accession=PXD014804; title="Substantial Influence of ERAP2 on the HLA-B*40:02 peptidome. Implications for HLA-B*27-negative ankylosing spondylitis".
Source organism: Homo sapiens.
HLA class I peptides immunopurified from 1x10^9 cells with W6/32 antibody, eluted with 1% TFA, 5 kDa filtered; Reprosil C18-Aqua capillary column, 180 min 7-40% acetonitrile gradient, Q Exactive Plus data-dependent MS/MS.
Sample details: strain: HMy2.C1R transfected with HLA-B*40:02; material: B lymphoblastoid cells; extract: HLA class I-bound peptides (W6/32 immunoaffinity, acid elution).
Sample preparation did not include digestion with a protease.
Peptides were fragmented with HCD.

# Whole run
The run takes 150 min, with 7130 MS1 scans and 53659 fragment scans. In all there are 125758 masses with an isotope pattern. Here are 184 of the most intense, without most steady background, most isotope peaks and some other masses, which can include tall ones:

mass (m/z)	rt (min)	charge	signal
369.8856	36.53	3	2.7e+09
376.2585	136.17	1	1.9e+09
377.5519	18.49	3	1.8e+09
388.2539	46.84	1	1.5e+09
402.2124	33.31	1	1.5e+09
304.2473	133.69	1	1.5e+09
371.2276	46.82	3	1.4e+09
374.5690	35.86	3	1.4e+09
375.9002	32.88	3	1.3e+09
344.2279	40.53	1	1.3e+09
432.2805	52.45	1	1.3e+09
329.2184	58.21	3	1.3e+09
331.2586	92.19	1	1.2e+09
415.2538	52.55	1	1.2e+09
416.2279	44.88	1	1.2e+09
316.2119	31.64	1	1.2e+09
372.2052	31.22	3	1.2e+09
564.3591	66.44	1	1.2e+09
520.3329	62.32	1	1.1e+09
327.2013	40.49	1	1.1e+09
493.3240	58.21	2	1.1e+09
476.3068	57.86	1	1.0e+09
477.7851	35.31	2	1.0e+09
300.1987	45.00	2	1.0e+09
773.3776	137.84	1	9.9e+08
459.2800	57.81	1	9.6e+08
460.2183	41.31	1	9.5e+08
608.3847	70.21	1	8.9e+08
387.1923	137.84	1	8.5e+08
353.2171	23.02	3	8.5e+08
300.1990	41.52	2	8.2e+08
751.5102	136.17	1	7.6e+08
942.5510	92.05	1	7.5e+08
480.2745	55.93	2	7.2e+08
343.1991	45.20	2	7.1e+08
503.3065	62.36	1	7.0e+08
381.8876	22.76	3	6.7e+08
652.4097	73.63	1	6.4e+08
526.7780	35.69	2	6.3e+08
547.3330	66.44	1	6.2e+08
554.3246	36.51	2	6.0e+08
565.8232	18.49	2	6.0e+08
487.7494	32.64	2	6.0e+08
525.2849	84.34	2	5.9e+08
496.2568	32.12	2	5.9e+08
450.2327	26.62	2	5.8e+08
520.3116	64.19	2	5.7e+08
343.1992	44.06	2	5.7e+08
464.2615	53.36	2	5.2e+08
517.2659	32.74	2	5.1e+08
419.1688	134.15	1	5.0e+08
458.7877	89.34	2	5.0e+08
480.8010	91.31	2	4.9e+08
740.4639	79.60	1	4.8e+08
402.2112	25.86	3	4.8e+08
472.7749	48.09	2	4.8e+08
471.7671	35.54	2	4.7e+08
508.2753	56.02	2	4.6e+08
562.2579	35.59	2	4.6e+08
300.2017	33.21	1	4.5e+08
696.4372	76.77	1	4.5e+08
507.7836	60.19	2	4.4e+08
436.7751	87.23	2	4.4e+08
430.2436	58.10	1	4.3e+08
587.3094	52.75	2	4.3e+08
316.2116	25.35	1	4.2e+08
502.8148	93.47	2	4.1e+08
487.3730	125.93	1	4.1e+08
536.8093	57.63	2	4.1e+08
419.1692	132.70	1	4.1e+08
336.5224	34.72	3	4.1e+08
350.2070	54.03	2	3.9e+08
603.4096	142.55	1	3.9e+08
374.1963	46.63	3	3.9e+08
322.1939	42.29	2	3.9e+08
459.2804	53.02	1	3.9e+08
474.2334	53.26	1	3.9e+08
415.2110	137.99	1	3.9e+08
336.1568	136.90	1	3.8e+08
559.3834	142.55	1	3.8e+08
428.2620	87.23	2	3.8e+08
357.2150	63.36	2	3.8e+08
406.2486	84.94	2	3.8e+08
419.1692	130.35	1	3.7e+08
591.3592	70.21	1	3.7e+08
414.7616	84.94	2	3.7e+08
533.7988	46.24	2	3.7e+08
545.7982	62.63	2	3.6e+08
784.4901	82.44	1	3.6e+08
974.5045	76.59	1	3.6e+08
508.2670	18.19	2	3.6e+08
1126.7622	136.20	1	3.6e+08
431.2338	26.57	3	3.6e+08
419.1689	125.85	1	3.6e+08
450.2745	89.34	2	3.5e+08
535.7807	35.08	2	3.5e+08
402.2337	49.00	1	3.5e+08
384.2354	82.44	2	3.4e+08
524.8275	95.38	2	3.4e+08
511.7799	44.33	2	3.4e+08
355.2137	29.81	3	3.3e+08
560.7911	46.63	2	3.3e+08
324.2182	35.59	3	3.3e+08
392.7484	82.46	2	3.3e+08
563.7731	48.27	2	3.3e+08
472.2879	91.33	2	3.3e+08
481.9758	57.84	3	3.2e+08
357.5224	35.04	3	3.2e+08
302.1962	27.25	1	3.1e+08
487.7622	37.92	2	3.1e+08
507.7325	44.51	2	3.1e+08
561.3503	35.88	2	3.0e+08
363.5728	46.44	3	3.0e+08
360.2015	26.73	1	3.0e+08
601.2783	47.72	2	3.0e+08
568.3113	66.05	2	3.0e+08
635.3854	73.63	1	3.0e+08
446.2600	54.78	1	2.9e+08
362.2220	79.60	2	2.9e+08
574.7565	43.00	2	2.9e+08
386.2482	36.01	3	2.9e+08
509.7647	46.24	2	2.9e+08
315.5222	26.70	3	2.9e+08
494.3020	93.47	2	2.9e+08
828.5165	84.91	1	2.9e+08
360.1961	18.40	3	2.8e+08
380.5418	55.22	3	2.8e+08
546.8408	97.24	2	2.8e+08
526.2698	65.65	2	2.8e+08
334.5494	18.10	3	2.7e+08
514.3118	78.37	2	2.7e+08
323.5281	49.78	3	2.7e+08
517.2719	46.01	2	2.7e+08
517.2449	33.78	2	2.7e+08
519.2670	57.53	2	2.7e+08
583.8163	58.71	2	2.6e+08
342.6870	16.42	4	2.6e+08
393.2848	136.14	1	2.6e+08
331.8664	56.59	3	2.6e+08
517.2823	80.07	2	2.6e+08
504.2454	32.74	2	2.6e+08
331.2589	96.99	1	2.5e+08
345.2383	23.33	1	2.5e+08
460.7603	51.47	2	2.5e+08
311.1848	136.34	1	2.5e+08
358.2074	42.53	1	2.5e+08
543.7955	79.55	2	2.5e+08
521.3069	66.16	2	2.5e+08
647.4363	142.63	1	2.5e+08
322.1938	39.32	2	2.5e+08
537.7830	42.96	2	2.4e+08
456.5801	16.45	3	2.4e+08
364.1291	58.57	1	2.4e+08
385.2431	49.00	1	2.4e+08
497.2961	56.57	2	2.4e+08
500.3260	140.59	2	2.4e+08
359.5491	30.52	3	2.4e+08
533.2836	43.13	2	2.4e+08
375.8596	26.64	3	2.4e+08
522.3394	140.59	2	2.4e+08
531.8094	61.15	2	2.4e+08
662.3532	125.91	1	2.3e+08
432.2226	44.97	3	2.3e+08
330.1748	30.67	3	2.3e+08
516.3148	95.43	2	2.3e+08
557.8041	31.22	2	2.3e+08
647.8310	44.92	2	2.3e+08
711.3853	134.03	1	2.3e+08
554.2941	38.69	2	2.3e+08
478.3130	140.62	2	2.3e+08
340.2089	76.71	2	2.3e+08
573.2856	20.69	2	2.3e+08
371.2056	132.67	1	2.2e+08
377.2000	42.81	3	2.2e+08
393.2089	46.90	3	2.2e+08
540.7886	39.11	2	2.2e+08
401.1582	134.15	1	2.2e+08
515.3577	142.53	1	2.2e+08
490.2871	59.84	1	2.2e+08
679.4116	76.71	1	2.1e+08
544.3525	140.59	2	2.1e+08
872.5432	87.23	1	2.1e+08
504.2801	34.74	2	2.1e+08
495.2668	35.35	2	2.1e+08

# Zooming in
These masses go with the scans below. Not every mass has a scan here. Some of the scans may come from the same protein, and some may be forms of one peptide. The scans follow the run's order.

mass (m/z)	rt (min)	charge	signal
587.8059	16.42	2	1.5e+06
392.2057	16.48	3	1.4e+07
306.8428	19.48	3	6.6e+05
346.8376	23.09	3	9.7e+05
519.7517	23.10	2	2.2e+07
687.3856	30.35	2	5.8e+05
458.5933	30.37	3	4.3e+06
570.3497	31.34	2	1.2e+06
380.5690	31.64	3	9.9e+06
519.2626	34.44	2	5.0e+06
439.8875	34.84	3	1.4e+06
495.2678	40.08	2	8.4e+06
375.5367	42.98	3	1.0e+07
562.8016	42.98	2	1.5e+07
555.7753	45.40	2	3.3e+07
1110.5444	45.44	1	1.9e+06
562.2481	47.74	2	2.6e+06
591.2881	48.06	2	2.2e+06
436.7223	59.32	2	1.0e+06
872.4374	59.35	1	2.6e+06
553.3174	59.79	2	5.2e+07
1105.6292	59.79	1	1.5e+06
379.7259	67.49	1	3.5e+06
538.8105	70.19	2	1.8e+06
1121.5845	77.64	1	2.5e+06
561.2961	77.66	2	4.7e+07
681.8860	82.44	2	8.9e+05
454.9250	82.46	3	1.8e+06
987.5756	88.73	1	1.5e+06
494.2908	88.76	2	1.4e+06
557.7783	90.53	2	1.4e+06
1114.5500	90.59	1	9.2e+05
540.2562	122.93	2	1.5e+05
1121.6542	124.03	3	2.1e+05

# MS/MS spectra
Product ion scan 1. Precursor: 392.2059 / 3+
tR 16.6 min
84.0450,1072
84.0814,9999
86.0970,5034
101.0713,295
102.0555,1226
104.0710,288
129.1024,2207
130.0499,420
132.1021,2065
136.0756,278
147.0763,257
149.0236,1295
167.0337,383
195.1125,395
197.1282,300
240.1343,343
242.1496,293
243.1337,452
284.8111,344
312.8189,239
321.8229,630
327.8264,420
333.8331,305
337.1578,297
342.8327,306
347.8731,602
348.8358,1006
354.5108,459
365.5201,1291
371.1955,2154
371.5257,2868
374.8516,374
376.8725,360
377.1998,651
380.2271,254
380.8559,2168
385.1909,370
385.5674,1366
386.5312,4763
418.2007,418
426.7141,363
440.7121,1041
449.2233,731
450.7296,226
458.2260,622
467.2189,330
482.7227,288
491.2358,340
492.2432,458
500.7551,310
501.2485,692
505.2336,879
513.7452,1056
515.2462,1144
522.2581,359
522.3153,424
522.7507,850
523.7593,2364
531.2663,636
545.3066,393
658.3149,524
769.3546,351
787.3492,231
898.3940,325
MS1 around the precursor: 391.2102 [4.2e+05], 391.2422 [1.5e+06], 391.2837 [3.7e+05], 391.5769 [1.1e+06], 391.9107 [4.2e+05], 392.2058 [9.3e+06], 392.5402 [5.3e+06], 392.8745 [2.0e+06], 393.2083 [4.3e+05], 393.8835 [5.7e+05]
Putative peptide: KEAEEAEKQL (confidence 90%)
Protein: RWD domain-containing protein 1 (RWDD1, Q9H446)
Assigned peaks: 84.0814 = imm(K-NH3) | 86.0970 = imm(L/I) | 386.5312 = parent-NH3³⁺ | 523.7593 = y9²⁺ | 132.1021 = y1 | 102.0555 = imm(E) | 515.2462 = y9-NH3²⁺ | 84.0450 = imm(E-H2O) | 513.7452 = b9-NH3²⁺ | 449.2233 = b8-H2O²⁺ | 458.2260 = b4 | 658.3149 = b6 | 243.1337 = y2-NH3 | 522.2581 = b9²⁺ | 769.3546 = b7-H2O | 240.1343 = b2-H2O | 101.0713 = imm(Q) | 242.1496 = y2-H2O | 787.3492 = b7 | 450.7296 = y8-NH3²⁺

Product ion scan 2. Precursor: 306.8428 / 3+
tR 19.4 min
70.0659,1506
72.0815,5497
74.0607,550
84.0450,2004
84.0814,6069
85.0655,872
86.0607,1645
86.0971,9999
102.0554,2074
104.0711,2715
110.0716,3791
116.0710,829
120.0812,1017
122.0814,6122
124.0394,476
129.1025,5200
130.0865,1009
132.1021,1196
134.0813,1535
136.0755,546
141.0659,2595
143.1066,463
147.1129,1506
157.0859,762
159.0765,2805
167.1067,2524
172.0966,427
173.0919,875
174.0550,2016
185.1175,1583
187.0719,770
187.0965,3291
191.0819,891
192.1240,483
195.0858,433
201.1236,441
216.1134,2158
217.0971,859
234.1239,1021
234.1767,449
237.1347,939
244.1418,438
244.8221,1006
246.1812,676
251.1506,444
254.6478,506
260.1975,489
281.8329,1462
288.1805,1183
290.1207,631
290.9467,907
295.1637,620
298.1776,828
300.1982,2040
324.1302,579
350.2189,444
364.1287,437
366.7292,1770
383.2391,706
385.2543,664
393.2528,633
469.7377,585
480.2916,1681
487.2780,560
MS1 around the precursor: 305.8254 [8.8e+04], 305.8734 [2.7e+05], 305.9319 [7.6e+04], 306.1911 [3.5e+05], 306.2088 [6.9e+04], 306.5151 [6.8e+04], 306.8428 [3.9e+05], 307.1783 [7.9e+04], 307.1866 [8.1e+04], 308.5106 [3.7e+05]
Putative peptide: GEHLVHVK (confidence 99%)
Protein: Filamin-A (FLNA, P21333)
Assigned peaks: 86.0971 = imm(L/I) | 84.0814 = imm(K-NH3) | 72.0815 = imm(V) | 129.1025 = y1-H2O | 110.0716 = imm(H) | 159.0765 = a2 | 102.0554 = imm(E) | 84.0450 = imm(E-H2O) | 366.7292 = y6²⁺ | 147.1129 = y1 | 130.0865 = y1-NH3 | 244.8221 = y6³⁺ | 187.0719 = b2 | 383.2391 = y3 | 246.1812 = y2 | 324.1302 = b3 | 487.2780 = int(HLVH) | 74.0607 = y1²⁺ | 192.1240 = y3²⁺ | 350.2189 = int(HLV)

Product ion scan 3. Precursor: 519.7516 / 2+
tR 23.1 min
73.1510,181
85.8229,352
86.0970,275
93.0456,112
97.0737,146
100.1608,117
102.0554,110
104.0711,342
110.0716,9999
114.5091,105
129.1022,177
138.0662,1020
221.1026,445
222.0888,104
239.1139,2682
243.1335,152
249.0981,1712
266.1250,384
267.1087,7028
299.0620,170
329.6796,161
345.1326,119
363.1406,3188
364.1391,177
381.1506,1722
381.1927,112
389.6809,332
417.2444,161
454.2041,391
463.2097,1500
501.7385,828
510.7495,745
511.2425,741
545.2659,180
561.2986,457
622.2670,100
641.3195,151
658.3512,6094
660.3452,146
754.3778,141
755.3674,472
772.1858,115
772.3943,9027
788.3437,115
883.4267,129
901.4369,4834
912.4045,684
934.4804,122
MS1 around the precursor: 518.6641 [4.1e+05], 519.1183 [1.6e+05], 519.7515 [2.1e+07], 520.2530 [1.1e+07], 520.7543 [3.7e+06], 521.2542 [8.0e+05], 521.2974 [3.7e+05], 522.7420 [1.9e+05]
Putative peptide: HENPGSREL (confidence 99%)
Protein: Myeloid leukemia factor 1 (MLF1, P58340)
Assigned peaks: 110.0716 = imm(H) | 772.3943 = y7 | 267.1087 = b2 | 658.3512 = y6 | 901.4369 = y8 | 363.1406 = b3-H2O | 239.1139 = a2 | 381.1506 = b3 | 249.0981 = b2-H2O | 510.7495 = parent-H2O²⁺ | 511.2425 = parent-NH3²⁺ | 755.3674 = y7-NH3 | 561.2986 = y5 | 454.2041 = b8²⁺ | 389.6809 = b7²⁺ | 86.0970 = imm(L/I) | 417.2444 = y3 | 329.6796 = y6²⁺ | 243.1335 = y2-H2O | 641.3195 = y6-NH3 | 754.3778 = y7-H2O | 883.4267 = y8-H2O | 102.0554 = imm(E)

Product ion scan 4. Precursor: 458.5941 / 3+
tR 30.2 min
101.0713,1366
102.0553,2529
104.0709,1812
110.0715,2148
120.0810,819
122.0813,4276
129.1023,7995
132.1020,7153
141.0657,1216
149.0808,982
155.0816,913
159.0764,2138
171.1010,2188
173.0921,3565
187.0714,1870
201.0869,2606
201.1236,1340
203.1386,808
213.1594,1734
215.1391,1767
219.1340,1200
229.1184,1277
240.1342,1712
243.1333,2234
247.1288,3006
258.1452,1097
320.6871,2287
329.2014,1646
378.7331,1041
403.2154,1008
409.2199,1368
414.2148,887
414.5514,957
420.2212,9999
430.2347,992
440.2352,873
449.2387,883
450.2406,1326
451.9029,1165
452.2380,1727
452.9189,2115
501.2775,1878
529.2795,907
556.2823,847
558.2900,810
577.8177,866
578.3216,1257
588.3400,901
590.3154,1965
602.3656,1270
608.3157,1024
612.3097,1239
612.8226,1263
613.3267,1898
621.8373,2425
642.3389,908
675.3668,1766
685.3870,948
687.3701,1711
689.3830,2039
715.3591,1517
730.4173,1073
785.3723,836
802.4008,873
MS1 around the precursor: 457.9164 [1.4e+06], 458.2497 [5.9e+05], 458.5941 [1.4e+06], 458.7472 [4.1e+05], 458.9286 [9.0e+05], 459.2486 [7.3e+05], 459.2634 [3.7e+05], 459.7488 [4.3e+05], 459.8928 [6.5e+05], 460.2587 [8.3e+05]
Putative peptide: KEKEGIVKQDSL (confidence 90%)
Protein: FACT complex subunit SPT16 (SUPT16H, Q9Y5B9)
Assigned peaks: 132.1020 = y1 | 102.0553 = imm(E) | 621.8373 = b11²⁺ | 452.9189 = parent-NH3³⁺ | 689.3830 = y6 | 590.3154 = y5 | 613.3267 = b11-NH3²⁺ | 240.1342 = b2-H2O | 101.0713 = imm(Q) | 201.1236 = y2-H2O | 578.3216 = b10²⁺ | 219.1340 = y2 | 258.1452 = b2 | 685.3870 = b6

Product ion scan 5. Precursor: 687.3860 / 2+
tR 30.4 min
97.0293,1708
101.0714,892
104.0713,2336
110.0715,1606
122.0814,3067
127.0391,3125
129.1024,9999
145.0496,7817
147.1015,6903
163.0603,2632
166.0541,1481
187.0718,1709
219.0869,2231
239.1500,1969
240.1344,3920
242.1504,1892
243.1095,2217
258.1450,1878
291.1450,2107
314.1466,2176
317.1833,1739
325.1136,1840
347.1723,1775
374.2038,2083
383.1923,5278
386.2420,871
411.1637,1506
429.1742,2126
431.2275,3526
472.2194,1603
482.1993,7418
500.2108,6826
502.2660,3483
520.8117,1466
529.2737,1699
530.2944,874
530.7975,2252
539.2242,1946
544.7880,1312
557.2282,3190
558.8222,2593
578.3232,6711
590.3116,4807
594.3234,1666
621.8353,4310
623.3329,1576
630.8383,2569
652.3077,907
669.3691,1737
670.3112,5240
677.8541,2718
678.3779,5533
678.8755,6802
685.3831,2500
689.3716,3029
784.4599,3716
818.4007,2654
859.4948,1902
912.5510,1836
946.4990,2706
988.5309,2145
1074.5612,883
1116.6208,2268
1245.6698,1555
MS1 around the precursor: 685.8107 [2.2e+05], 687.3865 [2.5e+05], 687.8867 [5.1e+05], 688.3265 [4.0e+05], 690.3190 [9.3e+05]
Same neutral mass as scan 4, in a different charge state and at about the same time. Recurring here: scan 4's b2, b6, b10²⁺, b11²⁺, y5 and y6.
Putative peptide: KEKEGIVKQDSL (confidence 99%)
Protein: FACT complex subunit SPT16 (SUPT16H, Q9Y5B9)
Assigned peaks: 678.8755 = parent-NH3²⁺ | 578.3232 = b10²⁺ | 678.3779 = parent-H2O²⁺ | 590.3116 = y5 | 621.8353 = b11²⁺ | 240.1344 = b2-H2O | 784.4599 = b7 | 689.3716 = y6 | 558.8222 = y10²⁺ | 685.3831 = b6 | 1116.6208 = y10 | 988.5309 = y9 | 859.4948 = y8 | 258.1450 = b2 | 912.5510 = b8 | 623.3329 = y11²⁺ | 1245.6698 = y11 | 520.8117 = b9²⁺ | 101.0714 = imm(Q) | 386.2420 = b3

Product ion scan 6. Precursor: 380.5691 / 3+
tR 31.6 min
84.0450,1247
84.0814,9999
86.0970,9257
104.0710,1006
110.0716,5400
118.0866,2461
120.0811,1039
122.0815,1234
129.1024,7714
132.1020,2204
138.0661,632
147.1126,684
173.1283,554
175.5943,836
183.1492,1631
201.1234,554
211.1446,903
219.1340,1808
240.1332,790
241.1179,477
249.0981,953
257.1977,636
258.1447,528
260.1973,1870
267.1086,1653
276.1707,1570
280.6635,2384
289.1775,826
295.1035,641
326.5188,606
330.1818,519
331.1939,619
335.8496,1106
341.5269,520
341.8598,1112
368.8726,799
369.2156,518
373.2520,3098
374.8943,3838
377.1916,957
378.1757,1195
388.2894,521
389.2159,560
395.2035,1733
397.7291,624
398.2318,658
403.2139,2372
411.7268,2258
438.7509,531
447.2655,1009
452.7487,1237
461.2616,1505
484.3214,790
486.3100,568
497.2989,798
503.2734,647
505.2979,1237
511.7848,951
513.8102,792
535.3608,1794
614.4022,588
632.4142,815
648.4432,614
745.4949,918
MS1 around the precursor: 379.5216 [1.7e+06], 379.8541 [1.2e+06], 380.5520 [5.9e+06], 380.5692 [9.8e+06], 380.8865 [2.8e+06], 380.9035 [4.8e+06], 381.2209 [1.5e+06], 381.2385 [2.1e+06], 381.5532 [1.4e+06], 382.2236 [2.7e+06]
Putative peptide: KEHPLFKKL (confidence 99%)
Protein: G protein-coupled receptor kinase 6 (GRK6, P43250)
Assigned peaks: 84.0814 = imm(K-NH3) | 86.0970 = imm(L/I) | 110.0716 = imm(H) | 374.8943 = parent-NH3³⁺ | 373.2520 = y6²⁺ | 132.1020 = y1 | 260.1973 = y2 | 535.3608 = y4 | 395.2035 = b3 | 84.0450 = imm(E-H2O) | 378.1757 = b3-NH3 | 120.0811 = imm(F) | 377.1916 = b3-H2O | 745.4949 = y6 | 497.2989 = y8-H2O²⁺ | 240.1332 = b2-H2O | 648.4432 = y5 | 614.4022 = int(PLFKK) | 486.3100 = int(PLFK) | 258.1447 = b2 | 388.2894 = y3 | 241.1179 = b2-NH3

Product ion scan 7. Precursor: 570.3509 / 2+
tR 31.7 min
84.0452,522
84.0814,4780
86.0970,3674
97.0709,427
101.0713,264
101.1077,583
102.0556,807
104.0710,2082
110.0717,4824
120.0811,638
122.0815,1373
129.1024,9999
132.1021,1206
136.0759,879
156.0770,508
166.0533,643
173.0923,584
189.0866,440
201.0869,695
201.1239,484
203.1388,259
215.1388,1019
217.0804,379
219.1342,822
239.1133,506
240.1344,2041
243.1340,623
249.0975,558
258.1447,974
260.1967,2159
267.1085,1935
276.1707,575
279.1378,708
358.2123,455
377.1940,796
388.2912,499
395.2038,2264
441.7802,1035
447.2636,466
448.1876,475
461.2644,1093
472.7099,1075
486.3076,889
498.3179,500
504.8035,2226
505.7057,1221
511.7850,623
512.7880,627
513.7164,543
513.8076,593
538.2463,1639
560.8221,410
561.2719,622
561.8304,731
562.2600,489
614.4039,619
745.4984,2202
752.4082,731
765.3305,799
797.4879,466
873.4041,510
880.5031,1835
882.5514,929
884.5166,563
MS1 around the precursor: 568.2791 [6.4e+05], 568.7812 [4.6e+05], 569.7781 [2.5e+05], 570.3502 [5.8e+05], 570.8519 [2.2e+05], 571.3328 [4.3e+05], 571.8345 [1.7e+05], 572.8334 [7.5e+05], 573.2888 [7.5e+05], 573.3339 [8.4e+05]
Same neutral mass as scan 6, at another charge and at about the same time. Shared peaks include that scan's b2, b3, y1, y2, y3 and y6.
Putative peptide: KEHPLFKKL (confidence 99%)
Protein: G protein-coupled receptor kinase 6 (GRK6, P43250)
Assigned peaks: 110.0717 = imm(H) | 84.0814 = imm(K-NH3) | 86.0970 = imm(L/I) | 395.2038 = b3 | 504.8035 = b8²⁺ | 745.4984 = y6 | 260.1967 = y2 | 240.1344 = b2-H2O | 880.5031 = b7 | 132.1021 = y1 | 441.7802 = y7²⁺ | 258.1447 = b2 | 882.5514 = y7 | 486.3076 = int(PLFK) | 102.0556 = imm(E) | 377.1940 = b3-H2O | 752.4082 = b6 | 120.0811 = imm(F) | 614.4039 = int(PLFKK) | 101.1077 = a1 | 84.0452 = imm(E-H2O) | 388.2912 = y3 | 358.2123 = int(PLF)

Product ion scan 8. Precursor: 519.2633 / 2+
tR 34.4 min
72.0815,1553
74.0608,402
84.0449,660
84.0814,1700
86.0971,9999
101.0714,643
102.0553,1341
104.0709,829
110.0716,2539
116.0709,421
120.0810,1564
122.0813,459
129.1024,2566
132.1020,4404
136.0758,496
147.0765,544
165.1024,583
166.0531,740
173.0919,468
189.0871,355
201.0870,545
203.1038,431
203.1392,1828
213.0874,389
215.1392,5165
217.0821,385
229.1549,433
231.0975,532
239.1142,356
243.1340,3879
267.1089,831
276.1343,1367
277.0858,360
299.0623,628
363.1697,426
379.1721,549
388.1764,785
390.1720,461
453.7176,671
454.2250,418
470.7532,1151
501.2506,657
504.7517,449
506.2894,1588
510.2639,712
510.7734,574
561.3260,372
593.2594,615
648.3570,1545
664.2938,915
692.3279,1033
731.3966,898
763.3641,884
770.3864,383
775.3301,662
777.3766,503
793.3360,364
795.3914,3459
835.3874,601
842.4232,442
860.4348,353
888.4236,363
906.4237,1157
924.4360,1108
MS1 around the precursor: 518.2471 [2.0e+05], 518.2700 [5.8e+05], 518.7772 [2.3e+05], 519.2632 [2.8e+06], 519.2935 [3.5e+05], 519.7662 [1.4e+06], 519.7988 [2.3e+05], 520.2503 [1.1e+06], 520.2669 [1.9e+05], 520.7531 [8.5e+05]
Putative peptide: LEM[+15.9949]SKTEAL (confidence 99%)
Protein: RuvB-like 2 (RUVBL2, Q9Y230)
Assigned peaks: 86.0971 = imm(L/I) | 215.1392 = a2 | 132.1020 = y1 | 243.1340 = b2 | 795.3914 = y7 | 203.1392 = y2 | 84.0814 = imm(K-NH3) | 648.3570 = y6 | 102.0553 = imm(E) | 906.4237 = b8 | 924.4360 = y8 | 731.3966 = y7-CH4SO | 453.7176 = b8²⁺ | 84.0449 = imm(E-H2O) | 835.3874 = b7 | 201.0870 = int(EA) | 231.0975 = int(TE) | 777.3766 = y7-H2O | 173.0919 = int(EA-CO) | 390.1720 = b3 | 842.4232 = b8-CH4SO | 203.1038 = int(TE-CO) | 363.1697 = int(M[+15.9949]SK) | 74.0608 = imm(T) | 213.0874 = int(TE-H2O) | 561.3260 = y5 | 277.0858 = int(EM[+15.9949]) | 860.4348 = y8-CH4SO

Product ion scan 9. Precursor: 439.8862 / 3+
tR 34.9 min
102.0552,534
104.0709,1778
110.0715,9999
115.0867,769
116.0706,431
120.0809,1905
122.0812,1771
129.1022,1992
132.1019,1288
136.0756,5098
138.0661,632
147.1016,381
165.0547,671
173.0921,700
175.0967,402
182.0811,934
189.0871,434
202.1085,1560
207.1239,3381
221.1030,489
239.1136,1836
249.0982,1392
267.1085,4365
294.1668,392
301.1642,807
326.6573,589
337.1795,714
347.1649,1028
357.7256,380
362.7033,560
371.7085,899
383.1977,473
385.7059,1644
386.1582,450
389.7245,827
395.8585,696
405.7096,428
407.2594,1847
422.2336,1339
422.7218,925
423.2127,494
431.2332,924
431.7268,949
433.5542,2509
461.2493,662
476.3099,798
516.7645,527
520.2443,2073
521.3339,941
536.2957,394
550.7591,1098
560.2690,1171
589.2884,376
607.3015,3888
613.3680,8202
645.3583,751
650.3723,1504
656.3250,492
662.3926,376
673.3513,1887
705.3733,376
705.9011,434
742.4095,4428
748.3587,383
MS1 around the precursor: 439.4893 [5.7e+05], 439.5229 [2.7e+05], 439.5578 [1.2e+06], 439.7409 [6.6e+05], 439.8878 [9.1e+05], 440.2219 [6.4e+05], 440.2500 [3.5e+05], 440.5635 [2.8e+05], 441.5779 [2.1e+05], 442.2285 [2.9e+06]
Putative peptide: HERHLHNDFL (confidence 99%)
Protein: Probable ATP-dependent RNA helicase DHX34 (DHX34, Q14147)
Assigned peaks: 110.0715 = imm(H) | 267.1085 = b2 | 520.2443 = b8²⁺ | 120.0809 = imm(F) | 673.3513 = b5 | 239.1136 = a2 | 249.0982 = b2-H2O | 132.1019 = y1 | 560.2690 = b4 | 645.3583 = a5 | 337.1795 = b5²⁺ | 102.0552 = imm(E) | 423.2127 = b3 | 656.3250 = b5-NH3 | 405.7096 = b6²⁺ | 536.2957 = int(ERHL)

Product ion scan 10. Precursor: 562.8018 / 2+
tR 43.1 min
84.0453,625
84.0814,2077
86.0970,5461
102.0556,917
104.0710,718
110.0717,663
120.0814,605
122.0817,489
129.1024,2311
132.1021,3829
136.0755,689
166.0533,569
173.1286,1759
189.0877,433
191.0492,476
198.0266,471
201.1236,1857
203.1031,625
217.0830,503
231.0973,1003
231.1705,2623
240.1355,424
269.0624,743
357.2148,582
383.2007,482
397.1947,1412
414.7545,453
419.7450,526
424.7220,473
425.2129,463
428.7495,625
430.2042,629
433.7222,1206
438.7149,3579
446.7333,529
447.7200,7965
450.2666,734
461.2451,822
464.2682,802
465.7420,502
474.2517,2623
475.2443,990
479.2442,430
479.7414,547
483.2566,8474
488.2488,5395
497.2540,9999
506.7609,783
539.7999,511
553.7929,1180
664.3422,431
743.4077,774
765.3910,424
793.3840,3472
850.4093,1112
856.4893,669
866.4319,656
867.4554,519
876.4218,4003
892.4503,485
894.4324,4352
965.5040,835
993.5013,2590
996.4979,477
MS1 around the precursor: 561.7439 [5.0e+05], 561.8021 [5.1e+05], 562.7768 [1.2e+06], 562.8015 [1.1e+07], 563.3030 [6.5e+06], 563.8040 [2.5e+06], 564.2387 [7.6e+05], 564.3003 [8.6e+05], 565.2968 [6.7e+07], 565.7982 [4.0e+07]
Putative peptide: KERSYETVL (confidence 99%)
Protein: Receptor expression-enhancing protein 4 (REEP4, Q9H6H4)
Assigned peaks: 497.2540 = b8²⁺ | 447.7200 = b7²⁺ | 86.0970 = imm(L/I) | 488.2488 = b8-H2O²⁺ | 894.4324 = b7 | 876.4218 = b7-H2O | 132.1021 = y1 | 438.7149 = b7-H2O²⁺ | 793.3840 = b6 | 231.1705 = y2 | 993.5013 = b8 | 84.0814 = imm(K-NH3) | 201.1236 = int(TV) | 173.1286 = int(TV-CO) | 397.1947 = b6²⁺ | 553.7929 = parent-H2O²⁺ | 231.0973 = int(ET) | 102.0556 = imm(E) | 965.5040 = a8 | 136.0755 = imm(Y) | 866.4319 = a7 | 84.0453 = imm(E-H2O) | 203.1031 = int(ET-CO) | 867.4554 = y7 | 996.4979 = y8 | 664.3422 = b5 | 240.1355 = b2-H2O | 765.3910 = a6

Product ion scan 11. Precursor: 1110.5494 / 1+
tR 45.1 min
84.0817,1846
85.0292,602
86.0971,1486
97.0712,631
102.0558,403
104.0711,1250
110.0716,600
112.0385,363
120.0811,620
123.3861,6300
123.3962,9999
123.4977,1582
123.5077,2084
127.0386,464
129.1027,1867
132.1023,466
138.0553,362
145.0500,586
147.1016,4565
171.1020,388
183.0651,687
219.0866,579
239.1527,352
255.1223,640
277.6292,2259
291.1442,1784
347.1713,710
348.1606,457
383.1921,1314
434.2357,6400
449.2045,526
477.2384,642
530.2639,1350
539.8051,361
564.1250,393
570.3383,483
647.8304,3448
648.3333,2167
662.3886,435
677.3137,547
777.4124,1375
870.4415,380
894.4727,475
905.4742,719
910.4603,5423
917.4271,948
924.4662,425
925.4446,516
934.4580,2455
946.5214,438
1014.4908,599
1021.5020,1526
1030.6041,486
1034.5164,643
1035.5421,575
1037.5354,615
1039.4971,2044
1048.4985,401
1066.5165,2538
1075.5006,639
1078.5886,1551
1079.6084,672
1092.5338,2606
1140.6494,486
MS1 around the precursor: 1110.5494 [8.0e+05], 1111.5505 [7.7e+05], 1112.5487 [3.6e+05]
Putative peptide: AEFTVETRSA (confidence 90%)
Protein: Filamin-A (FLNA, P21333)
Assigned peaks: 434.2357 = y4 | 910.4603 = y8 | 1092.5338 = parent-H2O | 934.4580 = b8 | 1039.4971 = y9 | 1021.5020 = b9 | 530.2639 = b5-H2O | 917.4271 = b8-NH3 | 120.0811 = imm(F) | 677.3137 = b6 | 449.2045 = b4 | 348.1606 = b3 | 102.0558 = imm(E)

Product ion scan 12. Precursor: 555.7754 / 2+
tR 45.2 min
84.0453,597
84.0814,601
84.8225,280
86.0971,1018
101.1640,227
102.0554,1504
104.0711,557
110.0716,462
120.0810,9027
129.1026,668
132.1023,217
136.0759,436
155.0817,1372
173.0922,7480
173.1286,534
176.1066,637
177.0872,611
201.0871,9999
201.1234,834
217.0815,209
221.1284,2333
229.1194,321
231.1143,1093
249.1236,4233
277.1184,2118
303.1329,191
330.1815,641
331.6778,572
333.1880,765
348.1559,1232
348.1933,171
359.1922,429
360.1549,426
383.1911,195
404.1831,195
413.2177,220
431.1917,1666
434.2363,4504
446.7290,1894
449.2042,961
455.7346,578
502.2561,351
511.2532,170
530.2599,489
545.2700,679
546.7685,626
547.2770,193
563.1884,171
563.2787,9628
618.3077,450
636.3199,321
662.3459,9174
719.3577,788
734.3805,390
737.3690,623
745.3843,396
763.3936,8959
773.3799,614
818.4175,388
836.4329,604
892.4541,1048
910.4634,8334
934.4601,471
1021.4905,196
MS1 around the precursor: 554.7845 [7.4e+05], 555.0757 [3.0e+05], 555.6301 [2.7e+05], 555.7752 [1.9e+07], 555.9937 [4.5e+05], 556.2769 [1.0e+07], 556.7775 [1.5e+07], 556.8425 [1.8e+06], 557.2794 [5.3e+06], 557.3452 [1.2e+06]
The same neutral mass as scan 11, at another charge and at about the same time. Recurring here: scan 11's b3, b4, b8, b9, y4 and y8.
Putative peptide: AEFTVETRSA (confidence 99%)
Protein: Filamin-A (FLNA, P21333)
Assigned peaks: 201.0871 = b2 | 563.2787 = y5 | 662.3459 = y6 | 120.0810 = imm(F) | 763.3936 = y7 | 910.4634 = y8 | 173.0922 = a2 | 434.2363 = y4 | 249.1236 = int(FT) | 221.1284 = int(FT-CO) | 277.1184 = int(EF) | 446.7290 = y8-H2O²⁺ | 431.1917 = b4-H2O | 102.0554 = imm(E) | 348.1559 = b3 | 231.1143 = int(FT-H2O) | 892.4541 = y8-H2O | 449.2042 = b4 | 201.1234 = int(TV) | 333.1880 = y3 | 545.2700 = y5-H2O | 330.1815 = int(FTV-H2O) | 546.7685 = parent-H2O²⁺ | 177.0872 = y2 | 84.0453 = imm(E-H2O) | 455.7346 = y8²⁺ | 331.6778 = y6²⁺ | 173.1286 = int(TV-CO) | 530.2599 = b5-H2O | 934.4601 = b8 | 745.3843 = y7-H2O | 229.1194 = int(VE) | 1021.4905 = b9 | 348.1933 = int(FTV) | 511.2532 = b9²⁺

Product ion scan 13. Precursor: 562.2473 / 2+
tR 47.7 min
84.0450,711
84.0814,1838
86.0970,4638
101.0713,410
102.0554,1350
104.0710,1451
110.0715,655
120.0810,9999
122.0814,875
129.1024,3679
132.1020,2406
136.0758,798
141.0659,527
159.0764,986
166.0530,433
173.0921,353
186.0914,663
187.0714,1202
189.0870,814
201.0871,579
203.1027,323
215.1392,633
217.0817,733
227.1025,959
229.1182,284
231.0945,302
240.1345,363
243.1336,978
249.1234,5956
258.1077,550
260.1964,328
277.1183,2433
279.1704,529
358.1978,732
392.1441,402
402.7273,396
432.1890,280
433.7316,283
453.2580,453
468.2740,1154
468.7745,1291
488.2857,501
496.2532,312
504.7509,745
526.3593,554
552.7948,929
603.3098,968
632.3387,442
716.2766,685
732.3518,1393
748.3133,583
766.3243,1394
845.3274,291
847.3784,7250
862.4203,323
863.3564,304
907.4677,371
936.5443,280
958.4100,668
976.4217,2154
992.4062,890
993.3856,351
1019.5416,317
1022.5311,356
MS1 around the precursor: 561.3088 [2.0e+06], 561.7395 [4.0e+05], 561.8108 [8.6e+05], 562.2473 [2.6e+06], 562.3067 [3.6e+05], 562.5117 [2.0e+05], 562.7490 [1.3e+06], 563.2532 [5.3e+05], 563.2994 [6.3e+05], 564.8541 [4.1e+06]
Putative peptide: FEDEDRAEL (confidence 99%)
Protein: Tetratricopeptide repeat protein 4 (TTC4, O95801)
Assigned peaks: 120.0810 = imm(F) | 847.3784 = y7 | 249.1234 = a2 | 86.0970 = imm(L/I) | 277.1183 = b2 | 132.1020 = y1 | 976.4217 = y8 | 732.3518 = y6 | 102.0554 = imm(E) | 243.1336 = y2-H2O | 603.3098 = y5 | 84.0450 = imm(E-H2O) | 958.4100 = y8-H2O | 201.0871 = int(AE) | 488.2857 = y4 | 392.1441 = b3 | 173.0921 = int(AE-CO) | 863.3564 = b7

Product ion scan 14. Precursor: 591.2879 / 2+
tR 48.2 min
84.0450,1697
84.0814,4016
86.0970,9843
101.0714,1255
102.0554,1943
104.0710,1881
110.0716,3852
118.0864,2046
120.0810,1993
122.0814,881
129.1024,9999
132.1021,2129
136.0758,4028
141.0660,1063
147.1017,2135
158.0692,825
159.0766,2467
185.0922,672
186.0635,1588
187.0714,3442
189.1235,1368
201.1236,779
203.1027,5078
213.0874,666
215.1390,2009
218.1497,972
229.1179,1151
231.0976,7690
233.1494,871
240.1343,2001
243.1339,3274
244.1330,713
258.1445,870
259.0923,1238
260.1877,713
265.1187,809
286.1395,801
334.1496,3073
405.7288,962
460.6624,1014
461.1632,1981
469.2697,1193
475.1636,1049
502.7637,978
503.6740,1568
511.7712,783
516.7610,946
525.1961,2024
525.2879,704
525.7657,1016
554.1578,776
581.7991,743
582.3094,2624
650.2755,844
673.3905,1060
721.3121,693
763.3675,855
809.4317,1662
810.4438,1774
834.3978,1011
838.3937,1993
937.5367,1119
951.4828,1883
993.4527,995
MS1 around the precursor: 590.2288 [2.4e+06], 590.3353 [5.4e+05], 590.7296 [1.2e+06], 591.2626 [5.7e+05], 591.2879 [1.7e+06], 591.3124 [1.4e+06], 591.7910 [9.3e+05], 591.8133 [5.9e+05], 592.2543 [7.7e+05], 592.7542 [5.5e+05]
Putative peptide: TEIDQDKYAV (confidence 90%)
Protein: Filamin-A (FLNA, P21333)
Assigned peaks: 86.0970 = imm(L/I) | 231.0976 = b2 | 203.1027 = a2 | 136.0758 = imm(Y) | 84.0814 = imm(K-NH3) | 118.0864 = y1 | 838.3937 = y7 | 102.0554 = imm(E) | 951.4828 = y8 | 84.0450 = imm(E-H2O) | 189.1235 = y2 | 101.0714 = imm(Q) | 993.4527 = b8 | 213.0874 = b2-H2O

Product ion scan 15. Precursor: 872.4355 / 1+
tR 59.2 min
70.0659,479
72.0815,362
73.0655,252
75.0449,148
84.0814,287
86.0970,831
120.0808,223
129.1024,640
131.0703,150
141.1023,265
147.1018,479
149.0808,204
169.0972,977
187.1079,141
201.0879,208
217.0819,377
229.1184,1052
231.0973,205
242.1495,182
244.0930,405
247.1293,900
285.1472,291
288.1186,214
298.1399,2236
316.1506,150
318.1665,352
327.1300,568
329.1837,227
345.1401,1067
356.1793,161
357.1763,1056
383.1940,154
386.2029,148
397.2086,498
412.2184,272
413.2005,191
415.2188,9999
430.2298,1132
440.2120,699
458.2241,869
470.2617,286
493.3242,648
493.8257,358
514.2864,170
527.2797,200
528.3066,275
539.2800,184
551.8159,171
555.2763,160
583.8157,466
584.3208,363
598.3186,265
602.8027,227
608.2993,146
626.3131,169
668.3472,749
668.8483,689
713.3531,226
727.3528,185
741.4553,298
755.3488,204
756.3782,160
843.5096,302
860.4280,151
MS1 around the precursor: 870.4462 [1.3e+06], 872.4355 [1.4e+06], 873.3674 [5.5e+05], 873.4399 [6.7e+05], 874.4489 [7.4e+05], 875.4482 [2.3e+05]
Putative peptide: SEAGLPAEV (confidence 99%)
Protein: Filamin-A (FLNA, P21333)
Assigned peaks: 415.2188 = y4 | 298.1399 = int(PAE) | 430.2298 = a5 | 345.1401 = b4 | 229.1184 = y2-H2O | 169.0972 = int(PA) | 247.1293 = y2 | 458.2241 = b5 | 86.0970 = imm(L/I) | 440.2120 = b5-H2O | 327.1300 = b4-H2O | 397.2086 = y4-H2O | 70.0659 = imm(P) | 217.0819 = b2 | 72.0815 = imm(V) | 318.1665 = y3 | 528.3066 = y5 | 141.1023 = int(PA-CO) | 598.3186 = a7 | 288.1186 = b3 | 201.0879 = int(EA) | 527.2797 = a6 | 242.1495 = int(AGL) | 626.3131 = b7 | 555.2763 = b6 | 608.2993 = b7-H2O

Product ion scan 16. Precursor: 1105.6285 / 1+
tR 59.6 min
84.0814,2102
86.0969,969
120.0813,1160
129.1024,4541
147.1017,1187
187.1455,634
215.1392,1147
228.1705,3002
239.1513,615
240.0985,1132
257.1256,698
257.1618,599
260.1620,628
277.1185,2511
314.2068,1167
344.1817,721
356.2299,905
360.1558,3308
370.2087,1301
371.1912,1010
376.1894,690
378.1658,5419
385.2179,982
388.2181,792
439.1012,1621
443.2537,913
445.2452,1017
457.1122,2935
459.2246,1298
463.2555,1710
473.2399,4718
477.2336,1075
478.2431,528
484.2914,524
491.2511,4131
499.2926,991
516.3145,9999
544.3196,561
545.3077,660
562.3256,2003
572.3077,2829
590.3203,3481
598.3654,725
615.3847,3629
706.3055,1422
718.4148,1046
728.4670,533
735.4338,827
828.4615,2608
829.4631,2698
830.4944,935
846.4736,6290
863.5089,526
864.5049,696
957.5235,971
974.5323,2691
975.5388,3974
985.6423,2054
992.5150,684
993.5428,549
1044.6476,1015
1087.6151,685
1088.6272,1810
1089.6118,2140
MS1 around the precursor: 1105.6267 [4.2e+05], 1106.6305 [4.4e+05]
Putative peptide: FETIVKQQI (confidence 99%)
Protein: Interferon-induced GTP-binding protein Mx1 (MX1, P20591)
Assigned peaks: 516.3145 = y4 | 846.4736 = b7 | 378.1658 = b3 | 473.2399 = b4-H2O | 491.2511 = b4 | 615.3847 = y5 | 590.3203 = b5 | 228.1705 = int(VK) | 572.3077 = b5-H2O | 829.4631 = b7-H2O isotope | 974.5323 = b8 | 828.4615 = b7-H2O | 277.1185 = b2 | 84.0814 = imm(K-NH3) | 562.3256 = a5 | 463.2555 = a4 | 370.2087 = y3-H2O | 314.2068 = int(TIV) | 120.0813 = imm(F) | 215.1392 = int(TI) | 718.4148 = b6 | 499.2926 = y4-NH3 | 385.2179 = int(KQQ) | 86.0969 = imm(L/I) | 443.2537 = int(ETIV) | 356.2299 = int(VKQ) | 388.2181 = y3 | 344.1817 = int(ETI) | 257.1256 = int(QQ) | 1087.6151 = parent-H2O | 187.1455 = int(TI-CO) | 260.1620 = y2 | 257.1618 = int(KQ) | 728.4670 = y6 | 484.2914 = int(VKQQ)

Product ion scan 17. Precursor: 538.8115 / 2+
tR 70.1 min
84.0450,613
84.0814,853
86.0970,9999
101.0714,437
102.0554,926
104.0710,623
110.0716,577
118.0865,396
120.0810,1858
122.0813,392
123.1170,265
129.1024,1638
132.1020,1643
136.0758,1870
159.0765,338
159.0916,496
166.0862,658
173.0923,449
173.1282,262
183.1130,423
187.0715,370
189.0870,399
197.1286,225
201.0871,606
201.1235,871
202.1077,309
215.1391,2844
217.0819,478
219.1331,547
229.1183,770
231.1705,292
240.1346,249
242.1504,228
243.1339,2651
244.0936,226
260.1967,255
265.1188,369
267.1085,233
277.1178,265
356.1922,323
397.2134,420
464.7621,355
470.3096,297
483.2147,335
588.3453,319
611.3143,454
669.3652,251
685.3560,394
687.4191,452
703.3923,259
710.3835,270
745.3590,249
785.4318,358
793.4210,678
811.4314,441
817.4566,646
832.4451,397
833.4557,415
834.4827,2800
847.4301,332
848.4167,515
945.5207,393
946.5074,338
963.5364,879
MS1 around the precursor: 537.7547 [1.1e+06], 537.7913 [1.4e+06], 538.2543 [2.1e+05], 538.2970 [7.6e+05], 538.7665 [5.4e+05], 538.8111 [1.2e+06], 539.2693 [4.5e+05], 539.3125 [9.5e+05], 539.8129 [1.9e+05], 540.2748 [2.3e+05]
Putative peptide: IEFVRATQL (confidence 99%)
Protein: Pre-mRNA-splicing factor ATP-dependent RNA helicase DHX16 (DHX16, O60231)
Assigned peaks: 86.0970 = imm(L/I) | 215.1391 = a2 | 834.4827 = y7 | 243.1339 = b2 | 120.0810 = imm(F) | 132.1020 = y1 | 102.0554 = imm(E) | 963.5364 = y8 | 817.4566 = b7 | 84.0450 = imm(E-H2O) | 687.4191 = y6 | 173.0923 = int(AT) | 101.0714 = imm(Q) | 945.5207 = b8 | 946.5074 = y8-NH3 | 588.3453 = y5 | 277.1178 = int(EF) | 242.1504 = y2-H2O

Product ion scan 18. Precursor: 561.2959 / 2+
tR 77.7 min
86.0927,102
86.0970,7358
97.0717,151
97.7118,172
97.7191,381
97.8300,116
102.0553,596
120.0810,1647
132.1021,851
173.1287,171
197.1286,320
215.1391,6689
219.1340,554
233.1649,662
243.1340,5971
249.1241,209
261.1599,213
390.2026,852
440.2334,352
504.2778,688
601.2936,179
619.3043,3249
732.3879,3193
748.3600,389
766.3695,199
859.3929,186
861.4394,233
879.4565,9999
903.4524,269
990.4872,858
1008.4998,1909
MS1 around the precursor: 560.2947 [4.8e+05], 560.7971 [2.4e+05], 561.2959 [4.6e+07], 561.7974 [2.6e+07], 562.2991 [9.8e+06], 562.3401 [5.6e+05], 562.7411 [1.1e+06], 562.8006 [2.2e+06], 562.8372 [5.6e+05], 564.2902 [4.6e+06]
Putative peptide: LEFLDRESI (confidence 99%)
Protein: Filamin-A (FLNA, P21333) (or a close relative)
Assigned peaks: 879.4565 = y7 | 86.0970 = imm(L/I) | 215.1391 = a2 | 243.1340 = b2 | 619.3043 = y5 | 732.3879 = y6 | 1008.4998 = y8 | 120.0810 = imm(F) | 990.4872 = b8 | 390.2026 = b3 | 132.1021 = y1 | 504.2778 = y4 | 233.1649 = int(FL-CO) | 102.0553 = imm(E) | 219.1340 = y2 | 440.2334 = y7²⁺ | 903.4524 = b7 | 861.4394 = y7-H2O | 261.1599 = int(FL) | 601.2936 = y5-H2O

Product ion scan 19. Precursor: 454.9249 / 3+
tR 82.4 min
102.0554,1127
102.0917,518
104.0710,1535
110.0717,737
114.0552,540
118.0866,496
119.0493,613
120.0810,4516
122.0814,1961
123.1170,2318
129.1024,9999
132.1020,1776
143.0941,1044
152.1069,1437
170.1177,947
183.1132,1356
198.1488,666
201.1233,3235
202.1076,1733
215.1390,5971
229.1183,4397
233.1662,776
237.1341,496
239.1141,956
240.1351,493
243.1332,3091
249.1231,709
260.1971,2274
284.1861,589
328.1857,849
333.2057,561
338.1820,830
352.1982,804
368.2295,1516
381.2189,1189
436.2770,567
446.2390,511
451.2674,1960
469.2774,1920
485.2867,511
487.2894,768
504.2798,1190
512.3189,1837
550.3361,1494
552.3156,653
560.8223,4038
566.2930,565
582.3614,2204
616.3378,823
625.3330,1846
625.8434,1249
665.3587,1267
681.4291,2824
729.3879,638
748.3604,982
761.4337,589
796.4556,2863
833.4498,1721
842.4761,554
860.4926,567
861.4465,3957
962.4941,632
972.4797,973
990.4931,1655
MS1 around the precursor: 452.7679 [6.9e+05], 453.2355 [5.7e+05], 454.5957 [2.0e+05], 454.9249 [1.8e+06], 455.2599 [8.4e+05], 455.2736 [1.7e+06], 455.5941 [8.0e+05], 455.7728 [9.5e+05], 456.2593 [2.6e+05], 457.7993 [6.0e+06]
Relative to scan 18, the neutral mass is about 241.18 Da heavier. Shared peaks include that scan's b2, b8 and y1. Moved by the same mass, divided by the ion's charge: scan 18's y5 to 860.4926 (y7 here), y7²⁺ to 560.8223 (y9²⁺ here).
Putative peptide: LEFLDRESIKL (confidence 99%)
Protein: Filamin-A (FLNA, P21333) (or a close relative)
Assigned peaks: 215.1390 = a2 | 120.0810 = imm(F) | 560.8223 = y9²⁺ | 243.1332 = b2 | 260.1971 = y2 | 625.3330 = y10²⁺ | 132.1020 = y1 | 990.4931 = b8 | 102.0554 = imm(E) | 972.4797 = b8-H2O | 616.3378 = b10²⁺ | 487.2894 = y8²⁺ | 552.3156 = y9-NH3²⁺ | 962.4941 = a8 | 860.4926 = y7 | 842.4761 = y7-H2O

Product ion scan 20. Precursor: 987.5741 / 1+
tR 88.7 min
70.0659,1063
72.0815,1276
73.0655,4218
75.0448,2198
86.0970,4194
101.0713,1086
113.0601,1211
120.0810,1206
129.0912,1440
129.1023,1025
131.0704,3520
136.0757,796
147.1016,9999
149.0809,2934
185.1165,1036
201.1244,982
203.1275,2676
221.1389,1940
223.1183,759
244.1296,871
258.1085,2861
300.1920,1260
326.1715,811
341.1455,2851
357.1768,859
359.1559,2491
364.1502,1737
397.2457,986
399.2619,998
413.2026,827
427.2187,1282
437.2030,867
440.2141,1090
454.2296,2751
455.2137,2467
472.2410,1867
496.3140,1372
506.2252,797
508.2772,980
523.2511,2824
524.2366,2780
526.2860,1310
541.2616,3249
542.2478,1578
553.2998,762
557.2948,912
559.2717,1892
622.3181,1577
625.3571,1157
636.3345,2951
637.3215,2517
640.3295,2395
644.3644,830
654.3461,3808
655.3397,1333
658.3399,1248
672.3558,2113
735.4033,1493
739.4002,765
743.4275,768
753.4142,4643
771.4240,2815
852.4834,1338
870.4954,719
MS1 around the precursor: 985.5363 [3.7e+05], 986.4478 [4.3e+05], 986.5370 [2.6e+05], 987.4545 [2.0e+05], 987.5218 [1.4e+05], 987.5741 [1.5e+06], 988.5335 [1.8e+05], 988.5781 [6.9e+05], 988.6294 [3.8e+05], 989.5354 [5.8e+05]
Putative peptide: QETISLVVV (confidence 95%)
Protein: Interferon-induced GTP-binding protein Mx1 (MX1, P20591)
Assigned peaks: 753.4142 = b7-H2O | 86.0970 = imm(L/I) | 654.3461 = b6-H2O | 541.2616 = b5-H2O | 258.1085 = b2 | 771.4240 = b7 | 454.2296 = b4-H2O | 359.1559 = b3 | 455.2137 = b4-NH3 | 672.3558 = b6 | 559.2717 = b5 | 472.2410 = b4 | 542.2478 = b5-NH3 | 852.4834 = b8-H2O | 72.0815 = imm(V) | 300.1920 = int(SLV) | 101.0713 = a1 | 399.2619 = int(SLVV) | 644.3644 = a6 | 743.4275 = a7 | 870.4954 = b8

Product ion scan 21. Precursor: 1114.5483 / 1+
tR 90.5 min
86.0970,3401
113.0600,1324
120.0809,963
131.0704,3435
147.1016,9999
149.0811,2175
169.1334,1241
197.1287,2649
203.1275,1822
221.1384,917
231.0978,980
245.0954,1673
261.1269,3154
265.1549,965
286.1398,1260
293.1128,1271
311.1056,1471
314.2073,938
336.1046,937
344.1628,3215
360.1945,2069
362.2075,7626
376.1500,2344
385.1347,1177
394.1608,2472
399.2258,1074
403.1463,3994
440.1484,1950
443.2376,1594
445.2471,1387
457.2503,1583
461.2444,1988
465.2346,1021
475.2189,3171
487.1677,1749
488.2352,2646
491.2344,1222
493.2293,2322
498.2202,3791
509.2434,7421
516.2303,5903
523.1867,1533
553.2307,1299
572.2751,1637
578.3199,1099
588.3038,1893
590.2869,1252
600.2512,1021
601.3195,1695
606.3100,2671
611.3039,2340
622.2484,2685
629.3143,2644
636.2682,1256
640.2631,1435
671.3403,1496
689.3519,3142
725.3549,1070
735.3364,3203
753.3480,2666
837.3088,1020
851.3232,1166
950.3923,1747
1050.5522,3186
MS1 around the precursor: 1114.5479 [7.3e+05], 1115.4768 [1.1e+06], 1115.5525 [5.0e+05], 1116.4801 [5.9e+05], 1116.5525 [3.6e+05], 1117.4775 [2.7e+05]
Putative peptide: YETVIM[+15.9949]PVF (confidence 99%)
Protein: FACT complex subunit SPT16 (SUPT16H, Q9Y5B9)
Assigned peaks: 362.2075 = y3 | 509.2434 = y4 | 86.0970 = imm(L/I) | 344.1628 = int(M[+15.9949]PV) | 735.3364 = b6-H2O | 1050.5522 = parent-CH4SO | 475.2189 = b4-H2O | 689.3519 = b6-CH4SO | 606.3100 = b5 | 753.3480 = b6 | 394.1608 = b3 | 493.2293 = b4 | 360.1945 = int(VIM[+15.9949]) | 461.2444 = int(TVIM[+15.9949]) | 588.3038 = b5-H2O | 457.2503 = int(VIM[+15.9949]P) | 445.2471 = y4-CH4SO | 293.1128 = b2 | 491.2344 = y4-H2O | 578.3199 = a5 | 725.3549 = a6 | 465.2346 = a4 | 265.1549 = y2 | 120.0809 = imm(F) | 314.2073 = int(TVI)

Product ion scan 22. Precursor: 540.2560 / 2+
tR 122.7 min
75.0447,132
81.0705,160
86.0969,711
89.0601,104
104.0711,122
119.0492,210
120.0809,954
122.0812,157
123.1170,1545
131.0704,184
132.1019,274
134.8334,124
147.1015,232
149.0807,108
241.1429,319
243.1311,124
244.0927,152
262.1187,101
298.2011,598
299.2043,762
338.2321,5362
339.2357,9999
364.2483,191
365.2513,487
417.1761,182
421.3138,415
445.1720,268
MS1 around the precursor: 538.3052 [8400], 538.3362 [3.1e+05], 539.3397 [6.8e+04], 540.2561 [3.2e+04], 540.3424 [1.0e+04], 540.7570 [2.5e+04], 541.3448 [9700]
Putative peptide: [-17.0265]-QDAFLFNEL (confidence 25%); alternatively another sequence or form (confidence 75%)
Protein: RuvB-like 2 (RUVBL2, Q9Y230), if the peptide is right
Assigned peaks: 120.0809 = imm(F) | 86.0969 = imm(L/I) | 132.1019 = y1 | 445.1720 = b4 | 417.1761 = a4 | 243.1311 = y2-H2O

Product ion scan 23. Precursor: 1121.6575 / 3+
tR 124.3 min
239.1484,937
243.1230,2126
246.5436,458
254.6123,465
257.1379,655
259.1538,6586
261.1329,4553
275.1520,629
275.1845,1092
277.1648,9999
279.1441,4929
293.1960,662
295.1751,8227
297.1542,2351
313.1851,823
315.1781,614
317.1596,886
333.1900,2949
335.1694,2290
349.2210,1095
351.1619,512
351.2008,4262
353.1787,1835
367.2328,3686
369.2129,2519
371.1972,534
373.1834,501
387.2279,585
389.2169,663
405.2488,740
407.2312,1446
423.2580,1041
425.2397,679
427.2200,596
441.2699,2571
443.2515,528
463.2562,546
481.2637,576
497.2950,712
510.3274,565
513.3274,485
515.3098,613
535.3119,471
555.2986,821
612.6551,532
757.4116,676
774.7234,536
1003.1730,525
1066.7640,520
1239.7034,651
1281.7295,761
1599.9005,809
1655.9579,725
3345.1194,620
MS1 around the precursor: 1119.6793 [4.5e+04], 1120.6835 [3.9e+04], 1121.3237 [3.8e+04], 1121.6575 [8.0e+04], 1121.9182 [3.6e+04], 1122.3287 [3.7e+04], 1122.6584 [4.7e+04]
Putative peptide: not identified

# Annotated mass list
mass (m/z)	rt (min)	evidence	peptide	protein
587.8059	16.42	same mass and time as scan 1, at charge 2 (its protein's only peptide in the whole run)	KEAEEAEKQL	RWDD1 (rests on one peptide)
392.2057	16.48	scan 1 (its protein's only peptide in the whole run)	KEAEEAEKQL	RWDD1 (rests on one peptide)
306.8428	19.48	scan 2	GEHLVHVK	FLNA
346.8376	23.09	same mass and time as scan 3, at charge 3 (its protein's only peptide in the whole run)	HENPGSREL	MLF1 (rests on one peptide)
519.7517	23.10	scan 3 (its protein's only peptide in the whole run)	HENPGSREL	MLF1 (rests on one peptide)
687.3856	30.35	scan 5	KEKEGIVKQDSL	SUPT16H
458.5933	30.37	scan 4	KEKEGIVKQDSL	SUPT16H
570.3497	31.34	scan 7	KEHPLFKKL	GRK6
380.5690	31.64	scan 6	KEHPLFKKL	GRK6
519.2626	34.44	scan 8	LEM[+15.9949]SKTEAL	RUVBL2
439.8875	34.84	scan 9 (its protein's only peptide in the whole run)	HERHLHNDFL	DHX34 (rests on one peptide)
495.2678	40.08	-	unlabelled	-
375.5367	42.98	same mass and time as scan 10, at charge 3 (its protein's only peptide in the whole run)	KERSYETVL	REEP4 (rests on one peptide)
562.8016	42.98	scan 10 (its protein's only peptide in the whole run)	KERSYETVL	REEP4 (rests on one peptide)
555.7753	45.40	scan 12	AEFTVETRSA	FLNA
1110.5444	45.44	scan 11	AEFTVETRSA	FLNA
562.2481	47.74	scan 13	FEDEDRAEL	TTC4
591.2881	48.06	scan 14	TEIDQDKYAV	FLNA
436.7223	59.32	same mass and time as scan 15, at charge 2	SEAGLPAEV	FLNA
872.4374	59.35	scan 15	SEAGLPAEV	FLNA
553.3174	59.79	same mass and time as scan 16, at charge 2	FETIVKQQI	MX1
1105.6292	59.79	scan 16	FETIVKQQI	MX1
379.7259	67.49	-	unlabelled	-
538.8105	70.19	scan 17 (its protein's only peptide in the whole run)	IEFVRATQL	DHX16 (rests on one peptide)
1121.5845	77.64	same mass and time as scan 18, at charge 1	LEFLDRESI	FLNA (or a close relative)
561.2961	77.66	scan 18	LEFLDRESI	FLNA (or a close relative)
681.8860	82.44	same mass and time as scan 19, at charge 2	LEFLDRESIKL	FLNA (or a close relative)
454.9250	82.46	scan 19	LEFLDRESIKL	FLNA (or a close relative)
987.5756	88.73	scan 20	QETISLVVV	MX1
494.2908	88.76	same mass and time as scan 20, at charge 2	QETISLVVV	MX1
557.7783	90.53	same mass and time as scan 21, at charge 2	YETVIM[+15.9949]PVF	SUPT16H
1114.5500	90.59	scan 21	YETVIM[+15.9949]PVF	SUPT16H
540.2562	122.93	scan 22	[-17.0265]-QDAFLFNEL (only a guess)	RUVBL2, if the peptide is right
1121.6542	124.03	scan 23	unlabelled	-

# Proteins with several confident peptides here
- Scans 2, 11, 12, 14, 15, 18 and 19: 6 peptides of Filamin-A (FLNA, P21333). These scans cover residues 111-121, 302-311, 1199-1207, 2017-2024 and 2381-2390 of its 2647 residues. 2 of the peptides could also come from a close relative.
- Scans 4, 5 and 21: 2 peptides of FACT complex subunit SPT16 (SUPT16H, Q9Y5B9). These scans cover residues 535-543 and 640-651 of its 1047 residues.
- Scans 16 and 20: 2 peptides of Interferon-induced GTP-binding protein Mx1 (MX1, P20591). These scans cover residues 209-217 and 454-462 of its 662 residues.